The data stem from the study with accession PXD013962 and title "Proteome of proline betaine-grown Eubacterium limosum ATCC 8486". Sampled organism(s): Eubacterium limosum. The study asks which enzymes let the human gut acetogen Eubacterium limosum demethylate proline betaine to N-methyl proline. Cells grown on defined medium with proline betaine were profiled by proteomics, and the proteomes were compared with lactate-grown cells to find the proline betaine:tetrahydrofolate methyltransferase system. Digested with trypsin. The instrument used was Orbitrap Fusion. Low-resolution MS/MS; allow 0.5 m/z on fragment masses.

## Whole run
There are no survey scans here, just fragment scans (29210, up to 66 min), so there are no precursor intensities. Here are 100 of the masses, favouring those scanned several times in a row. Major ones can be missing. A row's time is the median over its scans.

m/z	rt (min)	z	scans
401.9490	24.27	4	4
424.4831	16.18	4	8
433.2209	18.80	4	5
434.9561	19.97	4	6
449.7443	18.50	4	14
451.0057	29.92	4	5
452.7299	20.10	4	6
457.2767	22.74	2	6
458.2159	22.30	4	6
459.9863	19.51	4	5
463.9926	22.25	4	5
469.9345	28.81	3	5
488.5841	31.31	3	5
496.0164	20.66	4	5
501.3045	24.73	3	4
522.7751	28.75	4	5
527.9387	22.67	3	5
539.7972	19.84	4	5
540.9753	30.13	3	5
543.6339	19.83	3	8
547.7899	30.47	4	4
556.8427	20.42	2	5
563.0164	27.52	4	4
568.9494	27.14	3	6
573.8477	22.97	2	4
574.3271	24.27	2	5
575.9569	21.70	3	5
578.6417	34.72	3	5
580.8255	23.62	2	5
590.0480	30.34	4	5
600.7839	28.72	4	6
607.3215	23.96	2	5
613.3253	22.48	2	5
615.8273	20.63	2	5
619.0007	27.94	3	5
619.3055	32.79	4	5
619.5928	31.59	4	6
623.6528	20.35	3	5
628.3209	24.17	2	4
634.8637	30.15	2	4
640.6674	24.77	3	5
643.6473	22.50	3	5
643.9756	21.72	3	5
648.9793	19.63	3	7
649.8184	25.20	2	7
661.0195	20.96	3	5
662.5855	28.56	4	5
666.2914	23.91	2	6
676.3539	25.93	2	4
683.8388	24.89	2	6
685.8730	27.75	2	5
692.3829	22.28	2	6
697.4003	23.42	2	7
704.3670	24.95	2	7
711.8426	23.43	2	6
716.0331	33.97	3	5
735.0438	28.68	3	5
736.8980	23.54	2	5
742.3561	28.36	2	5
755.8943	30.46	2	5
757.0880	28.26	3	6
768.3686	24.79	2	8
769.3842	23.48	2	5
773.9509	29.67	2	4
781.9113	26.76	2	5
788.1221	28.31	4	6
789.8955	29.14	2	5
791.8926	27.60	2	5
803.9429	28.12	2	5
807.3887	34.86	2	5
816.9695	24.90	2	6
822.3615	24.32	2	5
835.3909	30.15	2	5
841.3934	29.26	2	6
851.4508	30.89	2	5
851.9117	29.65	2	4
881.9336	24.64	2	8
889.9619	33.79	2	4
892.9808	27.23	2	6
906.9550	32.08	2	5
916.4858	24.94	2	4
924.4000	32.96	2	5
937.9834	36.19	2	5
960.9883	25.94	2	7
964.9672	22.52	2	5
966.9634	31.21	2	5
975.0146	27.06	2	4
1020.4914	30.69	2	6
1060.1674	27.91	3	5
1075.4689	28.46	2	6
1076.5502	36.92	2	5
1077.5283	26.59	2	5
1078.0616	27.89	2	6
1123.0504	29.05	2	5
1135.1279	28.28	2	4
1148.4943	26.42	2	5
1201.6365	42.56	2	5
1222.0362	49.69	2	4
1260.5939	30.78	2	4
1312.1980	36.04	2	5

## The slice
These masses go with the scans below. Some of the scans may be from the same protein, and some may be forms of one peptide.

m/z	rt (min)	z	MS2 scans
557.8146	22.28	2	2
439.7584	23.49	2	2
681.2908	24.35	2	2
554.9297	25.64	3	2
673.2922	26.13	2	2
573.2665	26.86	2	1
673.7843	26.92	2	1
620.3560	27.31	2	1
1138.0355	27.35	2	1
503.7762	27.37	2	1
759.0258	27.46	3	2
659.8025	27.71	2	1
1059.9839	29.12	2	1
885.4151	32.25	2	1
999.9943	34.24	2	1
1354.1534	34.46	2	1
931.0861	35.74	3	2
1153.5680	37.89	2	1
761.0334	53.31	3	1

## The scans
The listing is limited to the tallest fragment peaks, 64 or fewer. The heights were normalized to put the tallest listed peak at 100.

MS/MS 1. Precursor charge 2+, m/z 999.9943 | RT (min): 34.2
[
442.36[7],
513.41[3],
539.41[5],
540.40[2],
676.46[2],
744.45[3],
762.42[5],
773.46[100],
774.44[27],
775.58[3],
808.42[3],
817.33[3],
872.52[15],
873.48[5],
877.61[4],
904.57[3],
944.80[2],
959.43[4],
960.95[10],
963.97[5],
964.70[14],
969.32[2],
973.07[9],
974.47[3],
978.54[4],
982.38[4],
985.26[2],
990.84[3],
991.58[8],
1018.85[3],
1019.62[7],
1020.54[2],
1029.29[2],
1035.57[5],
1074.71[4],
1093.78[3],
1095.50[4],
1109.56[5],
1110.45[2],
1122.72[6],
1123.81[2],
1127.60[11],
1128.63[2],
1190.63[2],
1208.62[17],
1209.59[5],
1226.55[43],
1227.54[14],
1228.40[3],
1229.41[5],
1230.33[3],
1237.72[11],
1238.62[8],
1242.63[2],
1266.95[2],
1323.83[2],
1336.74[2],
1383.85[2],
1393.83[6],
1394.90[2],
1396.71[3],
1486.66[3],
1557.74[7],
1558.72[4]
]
Leading candidate: LSFEEGVDSYVPYAGPLR [high]
Source protein: IMP dehydrogenase (PTZ04_15800, A0ABT5URZ0)
Marked peaks: y4 at 442.36, y5 at 513.41, y6 at 676.46, b7-H2O at 744.45, b7 at 762.42, y7 at 773.46, y7 isotope at 774.44, y8 at 872.52, y8 isotope at 873.48, y9 at 1035.57, b10-H2O at 1109.56, b10-H2O isotope at 1110.45, y10 at 1122.72, y10 isotope at 1123.81, b10 at 1127.60, b10 isotope at 1128.63, b11-H2O at 1208.62, b11-H2O isotope at 1209.59, b11 at 1226.55, b11 isotope at 1227.54, y11 at 1237.72, y11 isotope at 1238.62, y12 at 1336.74, y13 at 1393.83, y13 isotope at 1394.90, b13 at 1486.66, b14 at 1557.74, b14 isotope at 1558.72

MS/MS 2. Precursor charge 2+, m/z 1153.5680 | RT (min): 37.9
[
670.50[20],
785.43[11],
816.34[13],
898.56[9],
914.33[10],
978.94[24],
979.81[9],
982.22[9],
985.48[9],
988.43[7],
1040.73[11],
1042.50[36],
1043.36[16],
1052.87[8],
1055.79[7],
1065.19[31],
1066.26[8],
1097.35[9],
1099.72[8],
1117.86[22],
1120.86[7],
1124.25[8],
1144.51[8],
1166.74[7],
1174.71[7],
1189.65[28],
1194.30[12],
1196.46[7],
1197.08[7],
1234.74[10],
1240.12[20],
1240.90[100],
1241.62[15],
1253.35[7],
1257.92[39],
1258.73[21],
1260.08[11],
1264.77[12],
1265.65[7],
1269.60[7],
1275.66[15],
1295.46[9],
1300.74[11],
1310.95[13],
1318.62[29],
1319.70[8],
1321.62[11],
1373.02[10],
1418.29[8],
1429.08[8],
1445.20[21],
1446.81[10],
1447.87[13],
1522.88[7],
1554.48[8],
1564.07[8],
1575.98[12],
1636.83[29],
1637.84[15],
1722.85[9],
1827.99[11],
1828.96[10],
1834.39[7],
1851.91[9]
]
Leading candidate: LLVEEFEKEFGSLDC[+57.0215]SYIK [high]
Source protein: C-GCAxxG-C-C family protein (PTZ04_20350, A0ABT5UUH7)
Marked peaks: y5 at 670.50, y6 at 785.43, y7 at 898.56, y8 at 985.48, b8 at 988.43, y17^2+ at 1040.73, y9 at 1042.50, y9 isotope at 1043.36, y18^2+ at 1097.35, b9-H2O at 1099.72, b9 at 1117.86, p-H2O^2+ at 1144.51, y10 at 1189.65, b10 at 1264.77, b10 isotope at 1265.65, y11-H2O at 1300.74, y11 at 1318.62, y11 isotope at 1319.70, b11 at 1321.62, y12 at 1446.81, y13 at 1575.98, b14 at 1636.83, b14 isotope at 1637.84, y14 at 1722.85, y15 at 1851.91

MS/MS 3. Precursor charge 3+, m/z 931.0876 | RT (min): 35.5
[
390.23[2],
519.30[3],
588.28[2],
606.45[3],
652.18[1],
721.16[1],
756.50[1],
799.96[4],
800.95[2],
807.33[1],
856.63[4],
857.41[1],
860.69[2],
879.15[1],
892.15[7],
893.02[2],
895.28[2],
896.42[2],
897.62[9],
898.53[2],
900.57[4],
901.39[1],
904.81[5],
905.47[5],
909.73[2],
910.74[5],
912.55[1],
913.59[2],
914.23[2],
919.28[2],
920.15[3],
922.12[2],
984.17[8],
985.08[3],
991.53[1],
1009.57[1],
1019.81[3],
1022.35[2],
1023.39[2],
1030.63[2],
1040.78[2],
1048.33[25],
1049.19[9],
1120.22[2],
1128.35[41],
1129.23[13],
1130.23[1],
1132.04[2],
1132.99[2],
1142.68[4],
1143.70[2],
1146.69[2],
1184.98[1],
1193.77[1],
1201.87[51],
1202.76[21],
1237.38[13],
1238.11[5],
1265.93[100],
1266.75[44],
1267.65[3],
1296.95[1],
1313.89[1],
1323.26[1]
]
Leading candidate: TC[+57.0215]GAFC[+57.0215]GALAALSAMYGEERPSTQDK [high]
Source protein: C-GCAxxG-C-C family protein (PTZ04_20350, A0ABT5UUH7)
Marked peaks: b5-H2O at 519.30, y14^2+ at 799.96, y15^2+ at 856.63, y16^2+ at 892.15, y25^3+ at 897.62, y18^2+ at 984.17, y19^2+ at 1019.81, y20^2+ at 1048.33, y21^2+ at 1128.35, y22^2+ or b23^2+ at 1201.87, y23^2+ at 1237.38, y24^2+ or b24^2+ at 1265.93

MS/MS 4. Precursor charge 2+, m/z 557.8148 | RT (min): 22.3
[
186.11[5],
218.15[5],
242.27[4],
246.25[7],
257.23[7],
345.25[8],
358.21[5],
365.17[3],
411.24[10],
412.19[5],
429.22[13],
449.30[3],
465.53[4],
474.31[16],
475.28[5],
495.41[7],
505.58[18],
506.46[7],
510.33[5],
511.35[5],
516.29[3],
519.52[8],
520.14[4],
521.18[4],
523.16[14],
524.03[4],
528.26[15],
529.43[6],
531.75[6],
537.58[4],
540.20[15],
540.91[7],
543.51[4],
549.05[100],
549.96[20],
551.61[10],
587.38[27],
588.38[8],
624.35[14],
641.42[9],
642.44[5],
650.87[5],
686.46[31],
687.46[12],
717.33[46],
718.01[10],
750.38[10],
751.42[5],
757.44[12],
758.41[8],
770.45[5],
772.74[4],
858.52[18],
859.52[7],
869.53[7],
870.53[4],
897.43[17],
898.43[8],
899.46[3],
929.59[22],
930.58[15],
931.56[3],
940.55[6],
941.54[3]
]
Leading candidate: GQATAVIEVAR [high]
Source protein: IMP dehydrogenase (PTZ04_15800, A0ABT5URZ0)
Marked peaks: b2 at 186.11, y2 at 246.25, b3 at 257.23, y3 at 345.25, b4 at 358.21, b5-H2O at 411.24, b5 at 429.22, y4 at 474.31, y4 isotope at 475.28, b6-H2O at 510.33, b6 at 528.26, p-H2O^2+ at 549.05, y5 at 587.38, y5 isotope at 588.38, b7-NH3 at 624.35, b7 at 641.42, b7 isotope at 642.44, y6 at 686.46, y6 isotope at 687.46, y7 at 757.44, b8 at 770.45, y8 at 858.52, y8 isotope at 859.52, b9 at 869.53, b9 isotope at 870.53, y9 at 929.59, y9 isotope at 930.58, b10 at 940.55, b10 isotope at 941.54

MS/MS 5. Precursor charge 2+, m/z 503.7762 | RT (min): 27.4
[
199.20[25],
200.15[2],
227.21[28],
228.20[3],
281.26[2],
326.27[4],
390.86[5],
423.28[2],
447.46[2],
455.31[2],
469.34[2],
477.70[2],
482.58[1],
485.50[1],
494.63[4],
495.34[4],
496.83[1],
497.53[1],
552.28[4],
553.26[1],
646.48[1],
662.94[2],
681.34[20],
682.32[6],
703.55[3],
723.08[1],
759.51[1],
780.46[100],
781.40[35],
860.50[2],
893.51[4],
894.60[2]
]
Against scan 2, this peptide measures about 1299.58 Da lighter. Moved by the same mass, divided by the ion's charge: that scan's y14 to 423.28 (y3 here), y15 to 552.28 (y4 here), y17^2+ to 390.86 (y6^2+ here).
Leading candidate: LLVEEFEK [high]
Source protein: C-GCAxxG-C-C family protein (PTZ04_20350, A0ABT5UUH7)
Marked peaks: a2 at 199.20, b2 at 227.21, b3 at 326.27, y6^2+ at 390.86, y3 at 423.28, b4 at 455.31, y4 at 552.28, y4 isotope at 553.26, y5 at 681.34, y5 isotope at 682.32, y6 at 780.46, y6 isotope at 781.40, b7 at 860.50, y7 at 893.51, y7 isotope at 894.60

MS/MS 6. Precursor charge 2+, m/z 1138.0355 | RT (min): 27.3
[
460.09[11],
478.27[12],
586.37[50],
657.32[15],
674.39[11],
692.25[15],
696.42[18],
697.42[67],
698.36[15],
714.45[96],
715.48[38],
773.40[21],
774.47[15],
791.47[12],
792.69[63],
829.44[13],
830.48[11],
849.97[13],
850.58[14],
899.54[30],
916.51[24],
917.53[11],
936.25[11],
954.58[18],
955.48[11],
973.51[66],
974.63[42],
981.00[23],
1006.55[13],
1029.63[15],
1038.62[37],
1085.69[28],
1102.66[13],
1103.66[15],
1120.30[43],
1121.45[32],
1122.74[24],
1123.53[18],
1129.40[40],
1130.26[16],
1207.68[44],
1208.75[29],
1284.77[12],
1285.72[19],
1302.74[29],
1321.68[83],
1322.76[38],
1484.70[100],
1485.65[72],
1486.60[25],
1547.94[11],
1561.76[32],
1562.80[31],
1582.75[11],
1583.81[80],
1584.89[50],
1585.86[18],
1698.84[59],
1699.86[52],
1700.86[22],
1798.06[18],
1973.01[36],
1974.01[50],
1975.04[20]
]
Leading candidate: SINYVDVYNAYGSDQPADKR [high]
Source protein: C-GCAxxG-C-C family protein (PTZ04_20350, A0ABT5UUH7)
Marked peaks: b4 at 478.27, y5 at 586.37, b6-H2O at 674.39, b6 at 692.25, y6-H2O at 696.42, y6-NH3 at 697.42, y6-NH3 isotope at 698.36, y6 at 714.45, y6 isotope at 715.48, b7-H2O at 773.40, b7 at 791.47, y14^2+ at 792.69, y7 at 829.44, y15^2+ at 849.97, y16^2+ or y8-NH3 at 899.54, y8 at 916.51, y8 isotope at 917.53, b8 at 954.58, y9 at 973.51, y9 isotope at 974.63, y17^2+ at 981.00, y19-H2O^2+ at 1085.69, p-H2O^2+ at 1129.40, y11 at 1207.68, y11 isotope at 1208.75, b11-NH3 at 1285.72, b11 at 1302.74, y12 at 1321.68, y12 isotope at 1322.76, y13 at 1484.70, y13 isotope at 1485.65, b14 at 1561.76, b14 isotope at 1562.80, y14 at 1583.81, y14 isotope at 1584.89, y15 at 1698.84, y15 isotope at 1699.86, y16 at 1798.06, b18 at 1973.01, b18 isotope at 1974.01

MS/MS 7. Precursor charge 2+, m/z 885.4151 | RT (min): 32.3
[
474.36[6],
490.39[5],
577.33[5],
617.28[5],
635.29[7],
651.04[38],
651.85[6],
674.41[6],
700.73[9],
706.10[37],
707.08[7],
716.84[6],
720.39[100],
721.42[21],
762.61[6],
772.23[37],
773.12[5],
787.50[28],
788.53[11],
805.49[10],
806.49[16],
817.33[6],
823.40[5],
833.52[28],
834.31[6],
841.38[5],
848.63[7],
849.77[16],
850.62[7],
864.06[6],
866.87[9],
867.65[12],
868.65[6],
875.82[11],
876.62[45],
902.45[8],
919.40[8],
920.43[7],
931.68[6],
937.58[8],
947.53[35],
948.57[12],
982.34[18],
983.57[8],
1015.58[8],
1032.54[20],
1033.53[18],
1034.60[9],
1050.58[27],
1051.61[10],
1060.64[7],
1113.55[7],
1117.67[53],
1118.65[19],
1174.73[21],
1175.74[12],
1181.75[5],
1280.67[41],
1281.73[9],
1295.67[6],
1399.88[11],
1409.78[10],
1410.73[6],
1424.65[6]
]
Leading candidate: TGN[+0.9840]SEYGLNLPEEAFK [fairly high]
Source protein: C-GCAxxG-C-C family protein (PTZ04_20350, A0ABT5UUH7)
Marked peaks: y8^2+ at 474.36, b6-H2O at 635.29, y6 at 720.39, y6 isotope at 721.42, b8-H2O at 805.49, y14^2+ or b8-NH3 at 806.49, b8 at 823.40, y7 at 833.52, p-H2O^2+ at 876.62, b9-H2O at 919.40, b9 at 937.58, y8 at 947.53, y8 isotope at 948.57, b10-H2O at 1032.54, b10 at 1050.58, b10 isotope at 1051.61, y9 at 1060.64, y10 at 1117.67, y10 isotope at 1118.65, y11 at 1280.67, y11 isotope at 1281.73, y12 at 1409.78, y12 isotope at 1410.73

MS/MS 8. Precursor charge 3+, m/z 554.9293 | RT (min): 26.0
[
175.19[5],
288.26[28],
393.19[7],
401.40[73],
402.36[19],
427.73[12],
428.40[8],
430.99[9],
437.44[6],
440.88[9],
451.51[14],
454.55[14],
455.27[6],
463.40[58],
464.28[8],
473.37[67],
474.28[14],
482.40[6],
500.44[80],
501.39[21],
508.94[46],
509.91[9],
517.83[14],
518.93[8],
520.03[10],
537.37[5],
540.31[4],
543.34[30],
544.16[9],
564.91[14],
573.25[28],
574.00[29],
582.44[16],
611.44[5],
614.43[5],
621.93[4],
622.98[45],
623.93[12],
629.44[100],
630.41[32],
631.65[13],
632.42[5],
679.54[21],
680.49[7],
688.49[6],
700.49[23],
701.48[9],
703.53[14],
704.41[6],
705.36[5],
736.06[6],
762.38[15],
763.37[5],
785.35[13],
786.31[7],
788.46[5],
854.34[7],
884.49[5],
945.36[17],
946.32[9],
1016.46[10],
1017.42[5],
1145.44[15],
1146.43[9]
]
Leading candidate: EQYHMNC[+57.0215]AEVLLR [high]
Source protein: C-GCAxxG-C-C family protein (PTZ04_20350, A0ABT5UUH7)
Marked peaks: y1 at 175.19, y2 at 288.26, y3 at 401.40, y7^2+ at 430.99, b7-H2O^2+ at 473.37, y4 at 500.44, y4 isotope at 501.39, b8-H2O^2+ at 508.94, b8^2+ at 517.83, b4-H2O at 540.31, b9-H2O^2+ at 573.25, b9^2+ at 582.44, y5-H2O at 611.44, y10^2+ at 621.93, b10-H2O^2+ at 622.98, y5 at 629.44, y5 isotope at 630.41, b11-H2O^2+ at 679.54, b11^2+ at 688.49, y6 at 700.49, y6 isotope at 701.48, y11^2+ at 703.53, b12-H2O^2+ at 736.06, b6-H2O at 785.35, b7-H2O at 945.36, b7-H2O isotope at 946.32, b8-H2O at 1016.46, b9-H2O at 1145.44, b9-H2O isotope at 1146.43

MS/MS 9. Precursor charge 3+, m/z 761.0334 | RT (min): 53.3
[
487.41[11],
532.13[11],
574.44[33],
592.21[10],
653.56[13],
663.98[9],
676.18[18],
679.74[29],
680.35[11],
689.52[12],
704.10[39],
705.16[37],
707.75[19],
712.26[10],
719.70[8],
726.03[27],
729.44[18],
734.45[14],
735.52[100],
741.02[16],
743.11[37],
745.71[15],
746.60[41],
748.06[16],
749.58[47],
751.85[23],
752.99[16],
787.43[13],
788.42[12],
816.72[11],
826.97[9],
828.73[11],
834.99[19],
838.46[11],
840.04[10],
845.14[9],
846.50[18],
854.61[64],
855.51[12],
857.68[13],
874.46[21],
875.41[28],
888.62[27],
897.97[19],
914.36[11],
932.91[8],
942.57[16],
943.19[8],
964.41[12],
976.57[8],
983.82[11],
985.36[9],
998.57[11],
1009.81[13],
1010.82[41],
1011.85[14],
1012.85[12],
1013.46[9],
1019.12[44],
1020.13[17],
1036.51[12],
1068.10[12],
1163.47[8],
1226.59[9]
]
Leading candidate: unknown

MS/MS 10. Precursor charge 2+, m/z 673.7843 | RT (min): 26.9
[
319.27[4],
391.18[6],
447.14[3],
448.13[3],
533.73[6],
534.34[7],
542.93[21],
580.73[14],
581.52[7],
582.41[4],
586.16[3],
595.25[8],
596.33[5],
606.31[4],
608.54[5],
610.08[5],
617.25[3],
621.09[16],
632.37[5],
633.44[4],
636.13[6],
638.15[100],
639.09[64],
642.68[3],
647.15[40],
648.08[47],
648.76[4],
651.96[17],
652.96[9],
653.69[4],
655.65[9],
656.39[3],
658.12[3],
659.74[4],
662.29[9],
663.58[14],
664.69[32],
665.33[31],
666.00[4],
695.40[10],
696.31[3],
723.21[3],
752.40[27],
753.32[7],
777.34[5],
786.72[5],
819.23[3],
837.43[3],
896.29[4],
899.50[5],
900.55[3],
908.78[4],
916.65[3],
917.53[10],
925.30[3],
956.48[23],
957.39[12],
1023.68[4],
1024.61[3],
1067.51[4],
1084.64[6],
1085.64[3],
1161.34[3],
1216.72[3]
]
Leading candidate: MMQGFGGGFN[+0.9840]SGR [fairly high]
Source protein: C-GCAxxG-C-C family protein (PTZ04_20350, A0ABT5UUH7)
Marked peaks: y3 at 319.27, b3 at 391.18, y11^2+ at 542.93, b5 at 595.25, y6 at 638.15, p-H2O^2+ at 664.69, y7 at 695.40, y7 isotope at 696.31, y8 at 752.40, y8 isotope at 753.32, y9 at 899.50, y9 isotope at 900.55, y10 at 956.48, y10 isotope at 957.39, y11-NH3 at 1067.51, y11 at 1084.64, y11 isotope at 1085.64

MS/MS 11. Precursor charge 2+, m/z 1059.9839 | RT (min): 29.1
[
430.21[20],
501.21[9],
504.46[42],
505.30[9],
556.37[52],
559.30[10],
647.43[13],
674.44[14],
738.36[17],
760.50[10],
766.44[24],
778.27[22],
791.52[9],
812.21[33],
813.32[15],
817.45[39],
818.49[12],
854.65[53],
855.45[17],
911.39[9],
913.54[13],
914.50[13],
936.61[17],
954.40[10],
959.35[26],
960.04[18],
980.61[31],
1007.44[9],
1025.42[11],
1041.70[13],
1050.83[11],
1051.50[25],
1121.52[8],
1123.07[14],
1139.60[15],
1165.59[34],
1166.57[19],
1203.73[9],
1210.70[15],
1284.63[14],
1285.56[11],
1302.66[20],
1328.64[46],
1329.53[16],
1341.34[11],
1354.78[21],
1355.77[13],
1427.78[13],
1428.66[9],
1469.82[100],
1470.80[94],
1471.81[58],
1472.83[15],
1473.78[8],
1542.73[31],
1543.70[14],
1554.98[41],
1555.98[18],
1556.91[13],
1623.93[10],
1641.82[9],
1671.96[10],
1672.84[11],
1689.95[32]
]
Against scan 6, this peptide measures about 156.10 Da lighter. Recurring here: that scan's b7, b8 and b11. Moved by the same mass: scan 6's y5 to 430.21 (y4 here), y8 to 760.50 (y7 here), y9 to 817.45 (y8 here), y12 to 1165.59 (y11 here), y13 to 1328.64 (y12 here).
Leading candidate: SINYVDVYNAYGSDQPADK [high]
Source protein: C-GCAxxG-C-C family protein (PTZ04_20350, A0ABT5UUH7)
Marked peaks: y4 at 430.21, b5-H2O at 559.30, b6-H2O at 674.44, y7 at 760.50, b7 at 791.52, y8 at 817.45, y8 isotope at 818.49, b8-H2O at 936.61, b8 at 954.40, y17^2+ at 960.04, y9 at 980.61, b10-H2O at 1121.52, b10 at 1139.60, y11 at 1165.59, y11 isotope at 1166.57, b11-H2O at 1284.63, b11-H2O isotope at 1285.56, b11 at 1302.66, y12 at 1328.64, y12 isotope at 1329.53, y13 at 1427.78, y14 at 1542.73, y15 at 1641.82, b15 at 1689.95

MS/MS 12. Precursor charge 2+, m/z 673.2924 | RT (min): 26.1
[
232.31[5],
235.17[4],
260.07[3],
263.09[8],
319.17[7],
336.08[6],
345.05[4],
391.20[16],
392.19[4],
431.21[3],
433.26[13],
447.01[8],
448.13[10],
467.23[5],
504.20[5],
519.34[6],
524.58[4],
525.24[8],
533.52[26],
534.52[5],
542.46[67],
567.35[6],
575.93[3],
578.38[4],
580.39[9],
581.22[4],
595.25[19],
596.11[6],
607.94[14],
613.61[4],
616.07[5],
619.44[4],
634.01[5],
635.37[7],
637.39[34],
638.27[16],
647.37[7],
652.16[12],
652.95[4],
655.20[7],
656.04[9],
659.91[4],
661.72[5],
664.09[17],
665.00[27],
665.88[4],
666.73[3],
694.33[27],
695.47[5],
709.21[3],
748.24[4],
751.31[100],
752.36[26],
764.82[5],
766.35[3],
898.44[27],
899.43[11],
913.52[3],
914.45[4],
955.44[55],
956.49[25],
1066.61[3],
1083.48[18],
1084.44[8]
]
Against scan 10, the neutral mass is about 0.98 Da lighter. Shared peaks include scan 10's b3, b5, y3 and y11^2+.
Leading candidate: MMQGFGGGFNSGR [high]
Source protein: C-GCAxxG-C-C family protein (PTZ04_20350, A0ABT5UUH7)
Marked peaks: a2 at 235.17, b2 at 263.09, y3 at 319.17, b3 at 391.20, b3 isotope at 392.19, b4-NH3 at 431.21, y4 at 433.26, b4 at 448.13, y11^2+ at 542.46, y5 at 580.39, y5 isotope at 581.22, b5 at 595.25, b5 isotope at 596.11, y12^2+ at 607.94, y6 at 637.39, y6 isotope at 638.27, b6 at 652.16, p-H2O^2+ at 664.09, y7 at 694.33, y7 isotope at 695.47, b7 at 709.21, b8-H2O at 748.24, y8 at 751.31, y8 isotope at 752.36, b8 at 766.35, y9 at 898.44, y9 isotope at 899.43, b9 at 913.52, y10 at 955.44, y10 isotope at 956.49, y11 at 1083.48, y11 isotope at 1084.44

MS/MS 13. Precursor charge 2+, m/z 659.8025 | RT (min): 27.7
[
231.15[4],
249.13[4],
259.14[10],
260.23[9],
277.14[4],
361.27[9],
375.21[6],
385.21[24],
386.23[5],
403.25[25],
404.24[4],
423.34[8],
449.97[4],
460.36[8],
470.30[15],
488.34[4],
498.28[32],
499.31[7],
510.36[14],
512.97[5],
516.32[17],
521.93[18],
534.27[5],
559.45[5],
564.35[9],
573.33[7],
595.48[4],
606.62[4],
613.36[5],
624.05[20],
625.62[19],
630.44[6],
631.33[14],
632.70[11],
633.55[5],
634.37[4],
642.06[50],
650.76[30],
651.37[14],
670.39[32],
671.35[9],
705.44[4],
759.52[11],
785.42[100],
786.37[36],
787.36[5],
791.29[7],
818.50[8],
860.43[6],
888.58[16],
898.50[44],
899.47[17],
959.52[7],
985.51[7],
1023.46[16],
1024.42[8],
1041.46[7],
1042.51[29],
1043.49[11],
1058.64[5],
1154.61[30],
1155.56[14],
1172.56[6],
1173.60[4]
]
Relative to scan 2, this peptide measures about 987.53 Da lighter. Recurring here: scan 2's y5, y6, y7, y8 and y9. Shifted by that mass: that scan's b10 to 277.14 (b2 here).
Leading candidate: EFGSLDC[+57.0215]SYIK [high]
Source protein: C-GCAxxG-C-C family protein (PTZ04_20350, A0ABT5UUH7)
Marked peaks: a2 at 249.13, b2-H2O at 259.14, y2 at 260.23, b2 at 277.14, b4-H2O at 403.25, y3 at 423.34, y7^2+ at 449.97, y4 at 510.36, b5-H2O at 516.32, y9^2+ at 521.93, b5 at 534.27, y10^2+ at 595.48, b6-H2O at 631.33, p-H2O^2+ at 650.76, y5 at 670.39, y5 isotope at 671.35, y6 at 785.42, y6 isotope at 786.37, b7-H2O at 791.29, y7 at 898.50, y7 isotope at 899.47, y8 at 985.51, b9-H2O at 1041.46, y9 at 1042.51, y9 isotope at 1043.49, b10-H2O at 1154.61, b10-H2O isotope at 1155.56

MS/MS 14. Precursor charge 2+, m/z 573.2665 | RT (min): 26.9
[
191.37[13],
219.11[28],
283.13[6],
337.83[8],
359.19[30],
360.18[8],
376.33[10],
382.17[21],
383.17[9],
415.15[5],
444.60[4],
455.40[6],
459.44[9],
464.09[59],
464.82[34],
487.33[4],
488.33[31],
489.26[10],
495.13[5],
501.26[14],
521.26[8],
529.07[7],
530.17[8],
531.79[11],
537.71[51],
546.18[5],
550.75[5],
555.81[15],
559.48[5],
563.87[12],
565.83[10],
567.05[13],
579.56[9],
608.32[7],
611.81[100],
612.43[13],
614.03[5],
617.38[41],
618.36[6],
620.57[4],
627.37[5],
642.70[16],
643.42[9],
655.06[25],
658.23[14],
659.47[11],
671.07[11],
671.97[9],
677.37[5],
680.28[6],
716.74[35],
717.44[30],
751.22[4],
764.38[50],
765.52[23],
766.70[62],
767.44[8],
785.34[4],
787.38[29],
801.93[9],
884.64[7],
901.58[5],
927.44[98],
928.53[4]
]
Leading candidate: AFYFEEPSR [high]
Source protein: IMP dehydrogenase (PTZ04_15800, A0ABT5URZ0)
Marked peaks: b2 at 219.11, y3 at 359.19, y3 isotope at 360.18, b3 at 382.17, y7^2+ at 464.09, y4 at 488.33, y4 isotope at 489.26, a4 at 501.26, y8^2+ at 537.71, y5 at 617.38, y5 isotope at 618.36, b5 at 658.23, y6 at 764.38, y6 isotope at 765.52, b6 at 787.38, y7 at 927.44, y7 isotope at 928.53

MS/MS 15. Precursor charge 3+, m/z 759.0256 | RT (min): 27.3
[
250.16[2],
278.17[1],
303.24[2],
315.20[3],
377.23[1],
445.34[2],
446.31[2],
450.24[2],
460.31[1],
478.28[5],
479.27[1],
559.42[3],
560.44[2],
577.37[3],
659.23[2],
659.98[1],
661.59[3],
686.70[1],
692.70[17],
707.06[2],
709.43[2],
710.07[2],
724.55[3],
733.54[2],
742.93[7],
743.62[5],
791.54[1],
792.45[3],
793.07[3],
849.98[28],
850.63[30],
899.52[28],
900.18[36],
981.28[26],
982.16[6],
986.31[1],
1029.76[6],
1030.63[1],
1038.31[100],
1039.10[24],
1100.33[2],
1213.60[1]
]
Same neutral mass as scan 6, in a different charge state and at about the same time. The peaks in common include that scan's b4, y14^2+, y15^2+ and y17^2+.
Leading candidate: SINYVDVYNAYGSDQPADKR [fairly high]
Source protein: C-GCAxxG-C-C family protein (PTZ04_20350, A0ABT5UUH7)
Marked peaks: b3 at 315.20, a4 at 450.24, b4 at 478.28, b4 isotope at 479.27, b5-H2O at 559.42, b5 at 577.37, y12^2+ at 661.59, y18^3+ at 692.70, y13^2+ at 742.93, y14^2+ at 792.45, y15^2+ at 849.98, y16^2+ or y8-NH3 at 899.52, y17^2+ at 981.28, y18^2+ at 1038.31

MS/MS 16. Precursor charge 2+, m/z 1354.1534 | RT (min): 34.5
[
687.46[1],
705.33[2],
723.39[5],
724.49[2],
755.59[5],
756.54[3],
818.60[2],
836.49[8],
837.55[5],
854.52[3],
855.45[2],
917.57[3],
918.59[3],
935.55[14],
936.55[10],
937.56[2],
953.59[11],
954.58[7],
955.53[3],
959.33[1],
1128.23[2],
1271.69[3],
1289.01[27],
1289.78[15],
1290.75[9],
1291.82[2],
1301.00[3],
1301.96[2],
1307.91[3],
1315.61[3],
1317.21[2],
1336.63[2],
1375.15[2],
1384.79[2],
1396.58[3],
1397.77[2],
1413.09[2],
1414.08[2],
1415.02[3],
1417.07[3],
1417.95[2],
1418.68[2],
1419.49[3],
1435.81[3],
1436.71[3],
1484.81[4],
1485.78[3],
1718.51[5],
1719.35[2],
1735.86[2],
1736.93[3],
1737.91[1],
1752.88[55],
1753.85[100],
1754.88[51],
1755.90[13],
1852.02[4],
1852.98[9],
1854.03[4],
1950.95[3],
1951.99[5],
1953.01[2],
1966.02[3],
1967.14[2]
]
Leading candidate: TFSEYLLVPGYSSSQC[+57.0215]MPANVNLK with an M+2 precursor [low]
Source protein: IMP dehydrogenase (PTZ04_15800, A0ABT5URZ0), if the peptide is right
Marked peaks: b6-H2O at 723.39, b6-H2O isotope at 724.49, y7 at 755.59, b7-H2O at 836.49, b7-H2O isotope at 837.55, b7 at 854.52, b8-H2O at 935.55, b8-H2O isotope at 936.55, b8 at 953.59, b8 isotope at 954.58, y13 at 1435.81, y13 isotope at 1436.71, y16-NH3 at 1735.86, y16-NH3 isotope at 1736.93, y16 at 1752.88, y17 at 1852.02, b17 at 1950.95

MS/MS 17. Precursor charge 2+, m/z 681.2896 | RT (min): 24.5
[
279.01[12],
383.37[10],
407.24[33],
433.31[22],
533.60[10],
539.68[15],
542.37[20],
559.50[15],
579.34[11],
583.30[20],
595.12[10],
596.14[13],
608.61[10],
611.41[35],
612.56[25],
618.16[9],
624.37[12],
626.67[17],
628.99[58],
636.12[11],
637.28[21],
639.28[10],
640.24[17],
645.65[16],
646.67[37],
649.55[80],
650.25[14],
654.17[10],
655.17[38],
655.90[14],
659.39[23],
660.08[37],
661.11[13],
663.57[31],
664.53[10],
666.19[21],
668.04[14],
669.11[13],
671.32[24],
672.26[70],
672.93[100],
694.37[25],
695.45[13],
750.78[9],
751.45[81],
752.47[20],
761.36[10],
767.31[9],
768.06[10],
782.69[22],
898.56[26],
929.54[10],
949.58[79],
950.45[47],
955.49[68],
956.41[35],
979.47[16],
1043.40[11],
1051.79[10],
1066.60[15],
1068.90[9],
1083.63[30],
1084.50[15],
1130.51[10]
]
Leading candidate: M[+15.9949]MQGFGGGFNSGR [low]; MM[+15.9949]QGFGGGFNSGR [low]
Source protein: C-GCAxxG-C-C family protein (PTZ04_20350, A0ABT5UUH7)
Marked peaks (best match): b3 at 407.24, y4 at 433.31, y11^2+ at 542.37, a5 at 583.30, b5 at 611.41, y6 at 637.28, b6-H2O at 650.25, p-H2O^2+ at 672.26, y7 at 694.37, y7 isotope at 695.45, y8 at 751.45, y8 isotope at 752.47, y9 at 898.56, b9 at 929.54, y10 at 955.49, y10 isotope at 956.41, b10 at 1043.40, y11-NH3 at 1066.60, y11 at 1083.63, y11 isotope at 1084.50, b11 at 1130.51

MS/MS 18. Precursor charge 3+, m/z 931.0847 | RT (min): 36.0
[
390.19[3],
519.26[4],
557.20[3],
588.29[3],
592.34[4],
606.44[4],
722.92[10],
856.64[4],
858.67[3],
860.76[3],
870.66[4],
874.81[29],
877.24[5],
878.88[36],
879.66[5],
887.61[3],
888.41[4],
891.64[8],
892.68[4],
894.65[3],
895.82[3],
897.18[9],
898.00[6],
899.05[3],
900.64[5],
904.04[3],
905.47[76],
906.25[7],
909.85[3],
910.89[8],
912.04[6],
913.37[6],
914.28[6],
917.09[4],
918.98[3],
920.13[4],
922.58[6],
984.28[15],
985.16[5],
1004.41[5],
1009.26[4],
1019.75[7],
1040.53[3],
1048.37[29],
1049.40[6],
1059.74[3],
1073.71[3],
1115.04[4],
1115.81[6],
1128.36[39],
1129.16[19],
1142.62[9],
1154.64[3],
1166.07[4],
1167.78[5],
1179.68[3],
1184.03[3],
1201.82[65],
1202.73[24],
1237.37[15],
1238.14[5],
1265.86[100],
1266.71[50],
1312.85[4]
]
The same precursor as scan 3 and at about the same time. The peaks in common include scan 3's y15^2+, y18^2+, y20^2+, y21^2+ and y23^2+.
Leading candidate: TC[+57.0215]GAFC[+57.0215]GALAALSAMYGEERPSTQDK [fairly high]
Source protein: C-GCAxxG-C-C family protein (PTZ04_20350, A0ABT5UUH7)
Marked peaks: b5-H2O at 519.26, y15^2+ at 856.64, y25-H2O^3+ or y16^2+ at 891.64, y18^2+ at 984.28, y20^2+ at 1048.37, y21^2+ at 1128.36, y22^2+ or b23^2+ at 1201.82, y23^2+ at 1237.37, y24^2+ or b24^2+ at 1265.86

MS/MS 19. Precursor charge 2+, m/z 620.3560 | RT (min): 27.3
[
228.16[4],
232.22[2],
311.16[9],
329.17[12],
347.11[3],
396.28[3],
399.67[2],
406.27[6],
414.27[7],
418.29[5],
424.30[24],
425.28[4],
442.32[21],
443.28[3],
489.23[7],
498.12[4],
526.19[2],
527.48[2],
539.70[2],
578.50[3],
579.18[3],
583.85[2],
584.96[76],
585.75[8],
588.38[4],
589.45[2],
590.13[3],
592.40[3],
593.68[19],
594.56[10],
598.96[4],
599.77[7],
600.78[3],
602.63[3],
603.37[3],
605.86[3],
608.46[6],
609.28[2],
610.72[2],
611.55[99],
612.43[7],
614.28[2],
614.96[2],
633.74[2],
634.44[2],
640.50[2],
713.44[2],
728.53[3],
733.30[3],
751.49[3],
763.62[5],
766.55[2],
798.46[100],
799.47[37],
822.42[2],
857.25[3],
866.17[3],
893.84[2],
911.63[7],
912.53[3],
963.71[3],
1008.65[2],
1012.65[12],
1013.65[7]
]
Leading candidate: LNTLPIVAADGR [high]
Source protein: IMP dehydrogenase (PTZ04_15800, A0ABT5URZ0)
Marked peaks: b2 at 228.16, y2 at 232.22, b3-H2O at 311.16, b3 or y3-H2O at 329.17, a4 at 414.27, y4 at 418.29, b4-H2O at 424.30, b4 at 442.32, b4 isotope at 443.28, y5 at 489.23, y6 at 588.38, y6 isotope at 589.45, p-H2O^2+ at 611.55, b6-H2O at 634.44, b7 at 751.49, y8 at 798.46, y8 isotope at 799.47, y9 at 911.63, y9 isotope at 912.53, b10 at 1008.65, y10 at 1012.65, y10 isotope at 1013.65

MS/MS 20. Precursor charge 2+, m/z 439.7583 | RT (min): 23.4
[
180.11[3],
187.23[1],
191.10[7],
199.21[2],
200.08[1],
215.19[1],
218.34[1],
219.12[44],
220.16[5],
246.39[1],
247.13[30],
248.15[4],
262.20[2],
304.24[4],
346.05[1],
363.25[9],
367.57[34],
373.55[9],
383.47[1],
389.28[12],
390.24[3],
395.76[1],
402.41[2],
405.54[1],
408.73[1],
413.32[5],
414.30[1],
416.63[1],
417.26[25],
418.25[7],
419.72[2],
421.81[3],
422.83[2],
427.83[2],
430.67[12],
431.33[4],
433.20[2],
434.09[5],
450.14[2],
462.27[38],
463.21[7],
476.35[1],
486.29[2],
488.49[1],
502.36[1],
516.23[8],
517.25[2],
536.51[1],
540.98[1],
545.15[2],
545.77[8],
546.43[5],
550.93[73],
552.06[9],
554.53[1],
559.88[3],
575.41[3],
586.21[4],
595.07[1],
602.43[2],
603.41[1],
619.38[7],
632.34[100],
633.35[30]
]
Leading candidate: FVGIVTSR [high]
Source protein: IMP dehydrogenase (PTZ04_15800, A0ABT5URZ0)
Marked peaks: a2 at 219.12, b2 at 247.13, b3 at 304.24, y3 at 363.25, a4 at 389.28, b4 at 417.26, b4 isotope at 418.25, p-H2O^2+ at 430.67, y4 at 462.27, y4 isotope at 463.21, b5 at 516.23, b5 isotope at 517.25, y5 at 575.41, y6 at 632.34, y6 isotope at 633.35

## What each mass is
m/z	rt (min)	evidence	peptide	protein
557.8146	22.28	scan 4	GQATAVIEVAR	IMP dehydrogenase (A0ABT5URZ0)
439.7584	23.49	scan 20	FVGIVTSR	IMP dehydrogenase (A0ABT5URZ0)
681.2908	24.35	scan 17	M[+15.9949]MQGFGGGFNSGR (site uncertain)	C-GCAxxG-C-C family protein (A0ABT5UUH7)
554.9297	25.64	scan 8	EQYHMNC[+57.0215]AEVLLR	C-GCAxxG-C-C family protein (A0ABT5UUH7)
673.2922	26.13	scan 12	MMQGFGGGFNSGR	C-GCAxxG-C-C family protein (A0ABT5UUH7)
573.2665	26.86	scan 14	AFYFEEPSR	IMP dehydrogenase (A0ABT5URZ0)
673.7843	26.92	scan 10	MMQGFGGGFN[+0.9840]SGR	C-GCAxxG-C-C family protein (A0ABT5UUH7)
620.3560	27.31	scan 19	LNTLPIVAADGR	IMP dehydrogenase (A0ABT5URZ0)
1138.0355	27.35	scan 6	SINYVDVYNAYGSDQPADKR	C-GCAxxG-C-C family protein (A0ABT5UUH7)
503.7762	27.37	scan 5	LLVEEFEK	C-GCAxxG-C-C family protein (A0ABT5UUH7)
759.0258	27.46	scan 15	SINYVDVYNAYGSDQPADKR	C-GCAxxG-C-C family protein (A0ABT5UUH7)
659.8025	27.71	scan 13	EFGSLDC[+57.0215]SYIK	C-GCAxxG-C-C family protein (A0ABT5UUH7)
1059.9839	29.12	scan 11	SINYVDVYNAYGSDQPADK	C-GCAxxG-C-C family protein (A0ABT5UUH7)
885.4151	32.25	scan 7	TGN[+0.9840]SEYGLNLPEEAFK	C-GCAxxG-C-C family protein (A0ABT5UUH7)
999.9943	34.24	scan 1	LSFEEGVDSYVPYAGPLR	IMP dehydrogenase (A0ABT5URZ0)
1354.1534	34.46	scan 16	TFSEYLLVPGYSSSQC[+57.0215]MPANVNLK with an M+2 precursor (uncertain)	IMP dehydrogenase (A0ABT5URZ0), if the peptide is right
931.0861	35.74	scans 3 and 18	TC[+57.0215]GAFC[+57.0215]GALAALSAMYGEERPSTQDK	C-GCAxxG-C-C family protein (A0ABT5UUH7)
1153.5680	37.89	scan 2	LLVEEFEKEFGSLDC[+57.0215]SYIK	C-GCAxxG-C-C family protein (A0ABT5UUH7)
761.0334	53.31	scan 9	no label	-

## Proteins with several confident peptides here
- Scans 1, 4, 14, 19 and 20: 5 peptides of IMP dehydrogenase (PTZ04_15800, A0ABT5URZ0). These scans cover residues 2-10, 143-150, 194-205, 330-340 and 427-444 of its 502 residues. Scan 16 may belong here too.
- Scans 2, 3, 5, 6, 7, 8, 10, 11, 12, 13, 15, 17 and 18: 9 peptides of C-GCAxxG-C-C family protein (PTZ04_20350, A0ABT5UUH7). These scans cover residues 2-89 and 96-114 of its 146 residues.